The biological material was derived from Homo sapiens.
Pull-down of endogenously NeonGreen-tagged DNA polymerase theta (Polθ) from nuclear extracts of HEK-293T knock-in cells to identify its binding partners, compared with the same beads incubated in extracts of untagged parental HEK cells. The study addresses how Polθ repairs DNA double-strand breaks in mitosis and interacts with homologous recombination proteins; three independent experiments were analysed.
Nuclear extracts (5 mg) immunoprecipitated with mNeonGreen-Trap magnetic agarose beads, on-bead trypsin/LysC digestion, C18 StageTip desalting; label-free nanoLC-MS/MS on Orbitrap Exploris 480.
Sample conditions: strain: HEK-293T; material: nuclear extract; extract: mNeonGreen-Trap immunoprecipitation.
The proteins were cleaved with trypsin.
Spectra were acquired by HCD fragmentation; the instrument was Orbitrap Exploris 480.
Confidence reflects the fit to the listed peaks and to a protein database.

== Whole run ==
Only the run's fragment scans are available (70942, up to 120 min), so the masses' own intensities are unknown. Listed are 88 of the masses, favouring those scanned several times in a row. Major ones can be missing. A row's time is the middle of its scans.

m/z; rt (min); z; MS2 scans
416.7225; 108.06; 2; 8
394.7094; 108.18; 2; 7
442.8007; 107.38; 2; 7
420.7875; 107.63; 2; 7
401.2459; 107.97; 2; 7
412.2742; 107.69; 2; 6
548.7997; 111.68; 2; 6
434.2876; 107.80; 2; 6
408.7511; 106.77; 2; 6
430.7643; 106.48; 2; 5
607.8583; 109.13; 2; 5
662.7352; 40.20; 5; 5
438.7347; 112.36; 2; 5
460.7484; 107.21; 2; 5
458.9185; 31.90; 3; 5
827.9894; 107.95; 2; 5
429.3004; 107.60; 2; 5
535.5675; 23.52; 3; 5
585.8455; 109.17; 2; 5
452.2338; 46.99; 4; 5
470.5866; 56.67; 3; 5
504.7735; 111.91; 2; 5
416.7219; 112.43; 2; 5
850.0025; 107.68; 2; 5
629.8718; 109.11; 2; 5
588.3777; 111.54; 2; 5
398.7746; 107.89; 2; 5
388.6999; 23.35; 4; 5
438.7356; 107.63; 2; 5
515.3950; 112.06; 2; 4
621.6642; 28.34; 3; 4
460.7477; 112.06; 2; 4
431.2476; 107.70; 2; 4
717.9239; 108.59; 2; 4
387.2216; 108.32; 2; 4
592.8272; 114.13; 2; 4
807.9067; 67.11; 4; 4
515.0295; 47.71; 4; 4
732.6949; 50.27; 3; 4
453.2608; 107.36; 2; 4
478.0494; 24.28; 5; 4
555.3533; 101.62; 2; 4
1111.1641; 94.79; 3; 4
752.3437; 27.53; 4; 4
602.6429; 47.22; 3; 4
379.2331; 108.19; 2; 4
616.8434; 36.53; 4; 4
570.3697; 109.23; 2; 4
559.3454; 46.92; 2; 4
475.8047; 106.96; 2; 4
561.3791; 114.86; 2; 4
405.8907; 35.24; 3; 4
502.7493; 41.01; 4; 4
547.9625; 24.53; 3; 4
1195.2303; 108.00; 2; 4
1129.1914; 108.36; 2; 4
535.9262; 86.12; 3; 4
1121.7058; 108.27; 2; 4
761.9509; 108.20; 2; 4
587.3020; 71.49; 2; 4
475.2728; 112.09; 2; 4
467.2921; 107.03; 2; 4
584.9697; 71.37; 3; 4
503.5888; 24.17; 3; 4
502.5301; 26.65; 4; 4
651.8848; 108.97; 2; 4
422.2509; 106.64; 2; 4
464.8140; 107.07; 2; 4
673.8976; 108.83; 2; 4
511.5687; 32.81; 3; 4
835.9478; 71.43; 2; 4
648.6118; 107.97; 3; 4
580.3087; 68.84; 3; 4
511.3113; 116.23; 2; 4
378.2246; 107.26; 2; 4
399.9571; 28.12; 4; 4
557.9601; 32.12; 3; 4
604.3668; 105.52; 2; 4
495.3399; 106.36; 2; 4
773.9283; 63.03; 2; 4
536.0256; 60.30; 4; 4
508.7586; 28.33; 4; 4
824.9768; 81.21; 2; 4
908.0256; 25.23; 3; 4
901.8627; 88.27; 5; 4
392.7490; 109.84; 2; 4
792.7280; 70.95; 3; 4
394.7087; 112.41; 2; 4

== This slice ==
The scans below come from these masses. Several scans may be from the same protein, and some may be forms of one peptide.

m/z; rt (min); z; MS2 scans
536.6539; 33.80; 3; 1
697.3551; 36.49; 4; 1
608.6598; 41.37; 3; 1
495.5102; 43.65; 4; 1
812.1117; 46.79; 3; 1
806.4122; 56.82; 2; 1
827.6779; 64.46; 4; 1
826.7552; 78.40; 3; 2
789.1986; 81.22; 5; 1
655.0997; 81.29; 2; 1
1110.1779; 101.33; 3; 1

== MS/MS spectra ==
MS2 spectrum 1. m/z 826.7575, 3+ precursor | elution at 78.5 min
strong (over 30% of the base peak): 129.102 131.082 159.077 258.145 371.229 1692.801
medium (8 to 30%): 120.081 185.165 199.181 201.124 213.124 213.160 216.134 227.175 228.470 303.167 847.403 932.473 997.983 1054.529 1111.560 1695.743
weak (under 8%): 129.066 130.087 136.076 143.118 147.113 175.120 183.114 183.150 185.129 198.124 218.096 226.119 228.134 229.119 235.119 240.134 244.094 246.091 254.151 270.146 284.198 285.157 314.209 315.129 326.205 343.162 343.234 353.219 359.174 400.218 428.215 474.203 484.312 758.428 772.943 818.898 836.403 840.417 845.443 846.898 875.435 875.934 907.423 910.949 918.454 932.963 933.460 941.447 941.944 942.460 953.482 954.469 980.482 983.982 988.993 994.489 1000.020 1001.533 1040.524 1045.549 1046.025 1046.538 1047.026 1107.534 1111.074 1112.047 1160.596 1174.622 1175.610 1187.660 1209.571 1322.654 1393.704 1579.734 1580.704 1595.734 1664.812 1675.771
Explained peaks: 147.113 y1, 1595.734 y16, 1692.801 y17, 846.898 y17^2, 910.949 y18^2, 954.469 y19^2, 997.983 y20^2, 1054.529 y21^2, 1111.074 y22^2, 1160.596 y23^2, 159.077 b2, 258.145 b3, 371.229 b4, 484.312 b5, 129.102 y1-H2O, 130.087 y1-NH3, 1040.524 y11-CH4SO, 1111.560 y12-CH4SO, 1675.771 y17-NH3, 988.993 y20-H2O^2, 1046.025 y21-NH3^2, 240.134 b3-H2O, 353.219 b4-H2O, 131.082 a2, 343.234 a4, 129.066 int AG, 183.114 int IS-H2O, 185.129 int IA, 185.165 int VL-CO, 198.124 int SK-H2O, 199.181 int LI-CO, 201.124 int IS, 213.160 int VL, 216.134 int SK, 227.175 int LI, 228.134 int IN, 246.091 int AAC, 284.198 int AVL, 285.157 int SSK-H2O, 303.167 int SSK, 314.209 int LIS, 359.174 int LAAC, 400.218 int SSKP, 120.081 imm. F, 847.403 y17^2 iso1
Rank 1: SAVLISSKPGCFIAGAD(-18.01)INM(+15.99)LAACK
Conf.: doubtful, 25%
Alternative assignments: SAVLISSKP(+15.99)GCFIAGAD(-18.01)INMLAACK (doubtful, 5%); anything else (leaning, 70%)
Same sequence; the site is what is uncertain.

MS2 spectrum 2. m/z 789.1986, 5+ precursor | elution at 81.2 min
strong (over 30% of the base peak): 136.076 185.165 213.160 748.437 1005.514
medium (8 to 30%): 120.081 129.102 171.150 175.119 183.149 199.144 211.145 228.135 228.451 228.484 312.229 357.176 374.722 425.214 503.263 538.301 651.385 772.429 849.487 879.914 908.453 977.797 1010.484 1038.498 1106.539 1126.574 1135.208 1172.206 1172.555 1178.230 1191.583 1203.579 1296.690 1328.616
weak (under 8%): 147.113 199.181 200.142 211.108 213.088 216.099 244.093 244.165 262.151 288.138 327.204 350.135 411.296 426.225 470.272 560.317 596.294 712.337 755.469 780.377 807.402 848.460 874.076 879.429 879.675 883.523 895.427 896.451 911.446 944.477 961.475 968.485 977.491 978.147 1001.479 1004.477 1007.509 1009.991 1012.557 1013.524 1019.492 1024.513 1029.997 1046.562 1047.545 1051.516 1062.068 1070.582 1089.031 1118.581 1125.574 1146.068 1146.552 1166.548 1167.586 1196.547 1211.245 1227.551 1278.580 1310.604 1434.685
Explained peaks: 175.119 y1, 262.151 y2, 425.214 y3, 538.301 y4, 651.385 y5, 748.437 y6, 374.722 y6^2, 849.487 y7, 1012.557 y8, 1126.574 y9, 1296.690 y11, 961.475 y16^2, 1009.991 y17^2, 1038.498 y18^2, 1089.031 y19^2, 1135.208 y29^3, 213.160 b2, 312.229 b3, 411.296 b4, 977.491 b26^3, 1001.479 y17-NH3^2, 1029.997 y18-NH3^2, 185.165 a2, 171.150 int VV-CO, 183.149 int PL-CO, 199.144 int VV, 200.142 int VQ-CO, 211.145 int PL, 216.099 int QS, 228.135 int VQ, 244.093 int NE, 327.204 int VVQ, 350.135 int SFD, 120.081 imm. F, 136.076 imm. Y, 1010.484 y17^2 iso1
Rank 1: VLVVQSFDMFKDKDLTGPMNENHGLNYTPLLYSR
Conf.: confident, 99%

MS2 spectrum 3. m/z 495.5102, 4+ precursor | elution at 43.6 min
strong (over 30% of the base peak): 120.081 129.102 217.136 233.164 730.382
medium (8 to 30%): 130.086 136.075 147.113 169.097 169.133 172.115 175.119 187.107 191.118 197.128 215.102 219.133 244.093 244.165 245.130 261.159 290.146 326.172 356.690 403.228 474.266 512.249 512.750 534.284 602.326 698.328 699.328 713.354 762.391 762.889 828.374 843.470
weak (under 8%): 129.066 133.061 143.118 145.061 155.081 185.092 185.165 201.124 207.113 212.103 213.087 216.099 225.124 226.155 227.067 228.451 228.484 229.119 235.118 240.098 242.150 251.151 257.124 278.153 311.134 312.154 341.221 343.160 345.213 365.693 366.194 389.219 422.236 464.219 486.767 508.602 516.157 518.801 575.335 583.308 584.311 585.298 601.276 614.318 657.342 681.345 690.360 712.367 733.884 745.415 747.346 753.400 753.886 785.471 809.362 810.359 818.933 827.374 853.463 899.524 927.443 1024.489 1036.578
Explained peaks: 147.113 y1, 244.165 y2, 345.213 y3, 201.124 y5^3, 899.524 y8, 1036.578 y9, 518.801 y9^2, 575.335 y10^2, 422.236 y11^3, 690.360 y12^2, 733.884 y13^2, 762.391 y14^2, 508.602 y14^3, 818.933 y15^2, 215.102 b2, 343.160 b3, 753.886 b14^2, 129.102 y1-H2O, 130.086 y1-NH3, 226.155 y2-H2O, 753.400 y14-H2O^2, 187.107 a2, 762.889 y14^2 iso1
Rank 1: VDQLGSDDIHNALKQTPK
Conf.: fairly confident, 90%
Looks chimeric with: MIVDPVEPHGEMK (3+, m/z 494.58): 245.130 b2, 278.153 y2, 464.219 y4, 601.276 y5, 698.328 y6, 827.374 y7

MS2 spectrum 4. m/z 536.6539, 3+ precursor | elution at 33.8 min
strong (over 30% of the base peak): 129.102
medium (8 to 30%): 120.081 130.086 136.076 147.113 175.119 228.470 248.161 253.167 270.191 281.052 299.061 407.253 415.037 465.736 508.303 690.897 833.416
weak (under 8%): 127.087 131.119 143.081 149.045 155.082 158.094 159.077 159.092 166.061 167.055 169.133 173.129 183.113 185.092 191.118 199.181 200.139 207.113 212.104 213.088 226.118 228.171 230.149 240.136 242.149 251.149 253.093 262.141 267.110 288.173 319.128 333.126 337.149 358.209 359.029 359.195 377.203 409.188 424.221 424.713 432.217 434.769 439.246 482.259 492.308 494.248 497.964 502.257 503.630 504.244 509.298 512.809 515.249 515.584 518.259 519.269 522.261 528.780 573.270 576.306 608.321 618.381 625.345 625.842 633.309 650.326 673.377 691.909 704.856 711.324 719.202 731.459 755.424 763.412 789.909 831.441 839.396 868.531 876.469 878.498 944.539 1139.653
Explained peaks: 147.113 y1, 248.161 y2, 377.203 y3, 618.381 y5, 731.459 y6, 868.531 y7, 434.769 y7^2, 512.809 y9^2, 1139.653 y10, 690.897 y12^2, 503.630 y13^3, 228.171 b2, 439.246 b8^2, 129.102 y1-H2O, 130.086 y1-NH3, 230.149 y2-H2O, 359.195 y3-H2O, 625.345 y11-H2O^2, 625.842 y11-NH3^2
Rank 1: VKLQDGVHIIKETK
Conf.: confident, 99%

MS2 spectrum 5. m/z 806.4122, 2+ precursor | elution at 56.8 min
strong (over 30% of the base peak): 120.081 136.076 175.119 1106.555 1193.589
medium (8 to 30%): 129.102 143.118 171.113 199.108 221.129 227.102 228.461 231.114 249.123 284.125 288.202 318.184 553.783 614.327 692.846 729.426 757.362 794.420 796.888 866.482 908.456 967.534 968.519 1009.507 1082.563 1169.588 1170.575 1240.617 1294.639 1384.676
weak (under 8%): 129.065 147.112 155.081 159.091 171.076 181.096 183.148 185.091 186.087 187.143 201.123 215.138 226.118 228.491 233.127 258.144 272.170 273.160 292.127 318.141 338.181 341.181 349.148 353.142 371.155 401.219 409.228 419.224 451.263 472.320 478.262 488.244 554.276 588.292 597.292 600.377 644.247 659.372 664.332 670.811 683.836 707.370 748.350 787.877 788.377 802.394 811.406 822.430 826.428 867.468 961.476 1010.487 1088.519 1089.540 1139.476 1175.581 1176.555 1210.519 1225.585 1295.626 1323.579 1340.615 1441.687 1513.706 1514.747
Explained peaks: 175.119 y1, 338.181 y2, 451.263 y3, 707.370 y5, 794.420 y6, 908.456 y7, 1009.507 y8, 1106.555 y9, 553.783 y9^2, 1193.589 y10, 597.292 y10^2, 1294.639 y11, 1441.687 y12, 171.113 b2, 318.184 b3, 419.224 b4, 1089.540 y9-NH3, 1175.581 y10-H2O, 1176.555 y10-NH3, 588.292 y10-H2O^2, 401.219 b4-H2O, 488.244 b5-H2O, 143.118 a2, 181.096 int PT-H2O, 185.091 int SP, 199.108 int PT, 221.129 int FT-CO, 231.114 int FT-H2O, 249.123 int FT, 120.081 imm. F, 136.076 imm. Y
Rank 1: GIFTSPTNSQQLYR
Conf.: confident, 99%

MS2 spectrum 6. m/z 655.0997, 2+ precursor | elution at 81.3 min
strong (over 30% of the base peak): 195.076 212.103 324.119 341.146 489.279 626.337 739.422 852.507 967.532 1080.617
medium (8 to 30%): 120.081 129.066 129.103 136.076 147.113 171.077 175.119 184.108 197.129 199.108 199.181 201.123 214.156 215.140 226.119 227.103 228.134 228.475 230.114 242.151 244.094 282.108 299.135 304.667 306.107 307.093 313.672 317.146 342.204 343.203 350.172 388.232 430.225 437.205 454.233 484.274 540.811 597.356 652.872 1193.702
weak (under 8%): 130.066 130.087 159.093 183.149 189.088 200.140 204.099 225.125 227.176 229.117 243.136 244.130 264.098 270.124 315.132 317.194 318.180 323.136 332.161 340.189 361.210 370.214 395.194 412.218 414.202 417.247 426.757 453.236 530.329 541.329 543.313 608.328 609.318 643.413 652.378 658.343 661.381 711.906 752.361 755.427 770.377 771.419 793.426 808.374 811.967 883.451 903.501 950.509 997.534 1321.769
Explained peaks: nothing assigned
Rank 1: no peptide assigned
Some peaks fit a peptide that may have been co-isolated: NPELSTQLIDIIHTAAAR (3+, m/z 655.03): 175.119 y1, 212.103 b2, 317.194 y3, 341.146 b3, 388.232 y4, 454.233 b4, 489.279 y5, 626.337 y6, 739.422 y7, 852.507 y8, 883.451 b8, 967.532 y9, 1080.617 y10, 1193.702 y11

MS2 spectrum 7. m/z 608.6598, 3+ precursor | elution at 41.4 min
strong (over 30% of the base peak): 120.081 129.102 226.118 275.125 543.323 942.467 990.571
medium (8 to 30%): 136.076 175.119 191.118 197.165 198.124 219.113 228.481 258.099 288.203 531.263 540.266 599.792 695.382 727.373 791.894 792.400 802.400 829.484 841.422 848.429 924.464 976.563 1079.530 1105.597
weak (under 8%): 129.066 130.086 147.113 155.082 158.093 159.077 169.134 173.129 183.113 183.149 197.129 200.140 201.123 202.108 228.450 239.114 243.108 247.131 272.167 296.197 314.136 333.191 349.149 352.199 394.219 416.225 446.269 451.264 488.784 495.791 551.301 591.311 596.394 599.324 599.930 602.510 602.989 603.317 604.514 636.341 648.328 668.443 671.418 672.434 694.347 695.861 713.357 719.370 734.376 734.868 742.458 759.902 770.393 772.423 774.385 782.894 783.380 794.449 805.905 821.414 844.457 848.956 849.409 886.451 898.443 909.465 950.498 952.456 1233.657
Explained peaks: 175.119 y1, 333.191 y3, 446.269 y4, 543.323 y5, 272.167 y5^2, 671.418 y6, 742.458 y7, 829.484 y8, 976.563 y9, 488.784 y9^2, 1105.597 y10, 1233.657 y11, 727.373 y13^2, 791.894 y14^2, 591.311 b5, 719.370 b6, 158.093 y1-NH3, 782.894 y14-H2O^2, 783.380 y14-NH3^2, 602.989 precursor-NH3^3, 349.149 int GYQ, 120.081 imm. F, 136.076 imm. Y, 792.400 y14^2 iso1
Rank 1: KIEGYQEFSAKPLASR
Conf.: confident, 99%

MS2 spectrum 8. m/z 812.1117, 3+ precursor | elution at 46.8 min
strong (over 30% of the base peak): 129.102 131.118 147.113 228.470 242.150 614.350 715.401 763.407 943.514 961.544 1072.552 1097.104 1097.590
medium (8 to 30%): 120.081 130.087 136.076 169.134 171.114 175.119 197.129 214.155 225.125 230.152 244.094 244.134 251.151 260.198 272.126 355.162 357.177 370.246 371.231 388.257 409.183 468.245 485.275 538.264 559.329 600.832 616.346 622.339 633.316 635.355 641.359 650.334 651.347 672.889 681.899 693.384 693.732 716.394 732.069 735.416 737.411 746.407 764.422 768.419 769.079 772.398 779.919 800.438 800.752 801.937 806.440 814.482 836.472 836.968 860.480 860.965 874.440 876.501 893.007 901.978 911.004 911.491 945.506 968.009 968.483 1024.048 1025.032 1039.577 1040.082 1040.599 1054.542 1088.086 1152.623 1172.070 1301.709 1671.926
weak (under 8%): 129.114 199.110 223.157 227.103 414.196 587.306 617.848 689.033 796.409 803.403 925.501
Explained peaks: 147.113 y1, 260.198 y2, 388.257 y3, 614.350 y5, 715.401 y6, 814.482 y7, 943.514 y8, 1072.552 y9, 600.832 y10^2, 1301.709 y11, 651.347 y11^2, 779.919 y13^2, 1671.926 y14, 836.472 y14^2, 893.007 y15^2, 961.544 y16^2, 1039.577 y18^2, 1097.104 y19^2, 242.150 b2, 357.177 b3, 414.196 b4, 650.334 b6, 763.407 b7, 876.501 b8, 617.848 b11^2, 681.899 b12^2, 746.407 b13^2, 860.480 b15^2, 911.004 b16^2, 1024.048 b18^2, 1088.086 b19^2, 129.102 y1-H2O, 130.087 y1-NH3, 370.246 y3-H2O, 371.231 y3-NH3, 925.501 y8-H2O, 1054.542 y9-H2O, 1152.623 y20-NH3^2, 225.125 b2-NH3, 672.889 b12-H2O^2, 737.411 b13-H2O^2, 801.937 b14-H2O^2, 901.978 b16-H2O^2, 214.155 a2, 735.416 a7, 806.440 precursor-NH3^3, 171.114 int TP-CO, 199.110 int TP, 223.157 int HI-CO, 227.103 int PE, 230.152 int TK, 244.094 int QD, 251.151 int HI, 272.126 int DGV, 355.162 int PEQ, 409.183 int DGVH, 468.245 int PEQL, 836.968 y14^2 iso1, 1040.082 y18^2 iso1
Rank 1: LQDGVHIIKETKEEVTPEQLK
Conf.: confident, 99%

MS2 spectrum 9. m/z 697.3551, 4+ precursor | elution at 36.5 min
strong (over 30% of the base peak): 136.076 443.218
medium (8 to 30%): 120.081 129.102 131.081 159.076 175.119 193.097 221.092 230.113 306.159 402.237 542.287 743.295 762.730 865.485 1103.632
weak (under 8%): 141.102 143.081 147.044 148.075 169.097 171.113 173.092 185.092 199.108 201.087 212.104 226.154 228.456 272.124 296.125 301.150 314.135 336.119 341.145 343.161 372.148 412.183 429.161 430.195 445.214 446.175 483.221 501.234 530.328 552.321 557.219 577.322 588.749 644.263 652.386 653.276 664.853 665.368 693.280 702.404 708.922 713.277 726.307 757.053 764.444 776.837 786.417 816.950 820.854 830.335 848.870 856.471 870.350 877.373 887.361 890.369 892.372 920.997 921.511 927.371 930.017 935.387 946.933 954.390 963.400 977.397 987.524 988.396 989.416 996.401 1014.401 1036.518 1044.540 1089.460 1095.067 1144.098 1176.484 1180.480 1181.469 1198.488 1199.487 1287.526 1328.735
Explained peaks: 402.237 y4, 530.328 y5, 764.444 y7, 1103.632 y10, 552.321 y10^2, 652.386 y12^2, 708.922 y13^2, 816.950 y15^2, 865.485 y16^2, 577.322 y16^3, 1044.540 y19^2, 1095.067 y20^2, 762.730 y21^3, 786.417 y22^3, 159.076 b2, 230.113 b3, 301.150 b4, 430.195 b5, 501.234 b6, 129.102 y1-H2O, 856.471 y16-H2O^2, 920.997 y17-NH3^2, 212.104 b3-H2O, 412.183 b5-H2O, 483.221 b6-H2O, 131.081 a2, 272.124 int AAE, 296.125 int PTD-H2O, 314.135 int PTD, 341.145 int DQP, 343.161 int AAAE, 429.161 int PTDD, 557.219 int PTDDQ, 702.404 int PKNPHK
Rank 1: SAAAEAPTDDQPTDLSLPKNPHKPTGK
Conf.: confident, 99%

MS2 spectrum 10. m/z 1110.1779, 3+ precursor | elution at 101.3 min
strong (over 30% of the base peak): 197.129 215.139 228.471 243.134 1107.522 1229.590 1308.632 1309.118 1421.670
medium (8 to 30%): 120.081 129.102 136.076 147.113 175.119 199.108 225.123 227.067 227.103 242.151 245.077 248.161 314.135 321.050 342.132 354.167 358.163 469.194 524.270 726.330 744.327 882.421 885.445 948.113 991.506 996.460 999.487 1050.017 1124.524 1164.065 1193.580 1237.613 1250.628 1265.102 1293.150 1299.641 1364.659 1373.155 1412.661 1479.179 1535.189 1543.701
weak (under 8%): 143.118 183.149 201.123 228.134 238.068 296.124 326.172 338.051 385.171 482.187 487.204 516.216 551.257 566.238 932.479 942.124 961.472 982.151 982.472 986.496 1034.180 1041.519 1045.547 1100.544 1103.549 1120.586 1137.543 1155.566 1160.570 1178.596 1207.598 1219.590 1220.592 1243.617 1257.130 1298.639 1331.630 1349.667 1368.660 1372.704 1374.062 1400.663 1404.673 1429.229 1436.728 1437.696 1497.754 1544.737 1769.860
Explained peaks: 147.113 y1, 248.161 y2, 524.270 y4, 726.330 y6, 882.421 y8, 996.460 y9, 1124.524 y10, 1237.613 y11, 1368.660 y12, 1769.860 y16, 885.445 y16^2, 999.487 y18^2, 1050.017 y19^2, 1107.522 y20^2, 1164.065 y21^2, 1229.590 y22^2, 1265.102 y23^2, 1308.632 y24^2, 1373.155 y25^2, 1421.670 y26^2, 1479.179 y27^2, 1543.701 y28^2, 243.134 b2, 487.204 b4, 129.102 y1-H2O, 1219.590 y11-H2O, 1220.592 y11-NH3, 1155.566 y21-NH3^2, 1412.661 y26-H2O^2, 1535.189 y28-NH3^2, 225.123 b2-H2O, 354.167 b3-H2O, 469.194 b4-H2O, 566.238 b5-H2O, 215.139 a2, 199.108 int PE-CO, 227.067 int ED-H2O, 227.103 int PE, 242.151 int LQ, 245.077 int ED, 296.124 int PES-H2O, 314.135 int PES, 342.132 int EDP, 358.163 int LED, 385.171 int PESA, 516.216 int PESAM, 120.081 imm. F
Rank 1: ELEDPESAMLDTLDRTGSMLQNGVSDFETK
Conf.: confident, 99%

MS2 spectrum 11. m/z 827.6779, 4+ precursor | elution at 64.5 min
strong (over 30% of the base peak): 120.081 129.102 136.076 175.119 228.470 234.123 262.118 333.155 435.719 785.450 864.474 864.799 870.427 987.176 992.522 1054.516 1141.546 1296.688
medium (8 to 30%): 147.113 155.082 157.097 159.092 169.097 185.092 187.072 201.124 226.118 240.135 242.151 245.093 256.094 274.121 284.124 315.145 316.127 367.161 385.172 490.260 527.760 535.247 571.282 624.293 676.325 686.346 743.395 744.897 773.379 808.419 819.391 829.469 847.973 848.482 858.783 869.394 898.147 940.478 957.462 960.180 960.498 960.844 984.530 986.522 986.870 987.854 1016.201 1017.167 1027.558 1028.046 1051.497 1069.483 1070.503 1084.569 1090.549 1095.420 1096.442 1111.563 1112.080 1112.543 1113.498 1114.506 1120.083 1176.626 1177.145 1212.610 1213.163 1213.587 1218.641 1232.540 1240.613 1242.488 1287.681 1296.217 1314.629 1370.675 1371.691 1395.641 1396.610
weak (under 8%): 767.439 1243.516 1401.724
Explained peaks: 175.119 y1, 847.973 y14^2, 1027.558 y18^2, 1084.569 y19^2, 1120.083 y20^2, 1176.626 y21^2, 808.419 y22^3, 1296.217 y24^2, 864.474 y24^3, 898.147 y25^3, 960.180 y27^3, 992.522 y28^3, 1016.201 y29^3, 262.118 b2, 333.155 b3, 1111.563 y20-NH3^2, 1287.681 y24-NH3^2, 245.093 b2-NH3, 315.145 b3-H2O, 316.127 b3-NH3, 1240.613 b24-NH3^2, 234.123 a2, 226.118 int APG, 240.135 int PAA, 284.124 int PGE, 385.172 int PGET, 120.081 imm. F, 136.076 imm. Y, 848.482 y14^2 iso1
Rank 1: NFAPGETPAAIANSSGQPYQPLREVLPGNRR
Conf.: fairly confident, 90%
Looks chimeric with: DASAQQDSYEFVSPSPPADVSER (3+, m/z 828.04): 187.072 b2, 490.260 y4, 676.325 y6, 773.379 y7, 870.427 y8, 957.462 y9, 1054.516 y10, 1095.420 b10, 1141.546 y11, 1242.488 b11

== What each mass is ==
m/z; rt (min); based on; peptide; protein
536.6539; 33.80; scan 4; VKLQDGVHIIKETK; UTP11
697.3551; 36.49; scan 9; SAAAEAPTDDQPTDLSLPKNPHKPTGK; ARID5B
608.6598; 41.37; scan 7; KIEGYQEFSAKPLASR; ARID5B
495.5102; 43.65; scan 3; VDQLGSDDIHNALKQTPK; ARID5B
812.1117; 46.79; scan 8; LQDGVHIIKETKEEVTPEQLK; UTP11
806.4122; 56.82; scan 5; GIFTSPTNSQQLYR; ARID5B
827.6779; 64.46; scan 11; NFAPGETPAAIANSSGQPYQPLREVLPGNRR; SPATS2
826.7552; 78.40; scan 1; SAVLISSKPGCFIAGAD(-18.01)INM(+15.99)LAACK (only a guess); HADHA, if the peptide is right
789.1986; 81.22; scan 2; VLVVQSFDMFKDKDLTGPMNENHGLNYTPLLYSR; ARID5B
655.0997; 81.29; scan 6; unknown; -
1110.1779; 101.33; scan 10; ELEDPESAMLDTLDRTGSMLQNGVSDFETK; SPATS2

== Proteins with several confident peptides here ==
- Scans 2, 3, 5, 7 and 9: 5 peptides of AT-rich interactive domain-containing protein 5B (ARID5B, Q14865). These scans cover residues 496-511, 630-681, 894-920 and 1129-1142 of its 1188 residues.
- Scans 4 and 8: 2 peptides of Probable U3 small nucleolar RNA-associated protein 11 (UTP11, Q9Y3A2). These scans cover residues 73-95 of its 253 residues.
- Scans 10 and 11: 2 peptides of Spermatogenesis-associated serine-rich protein 2 (SPATS2, Q86XZ4). These scans cover residues 160-189 and 419-449 of its 545 residues.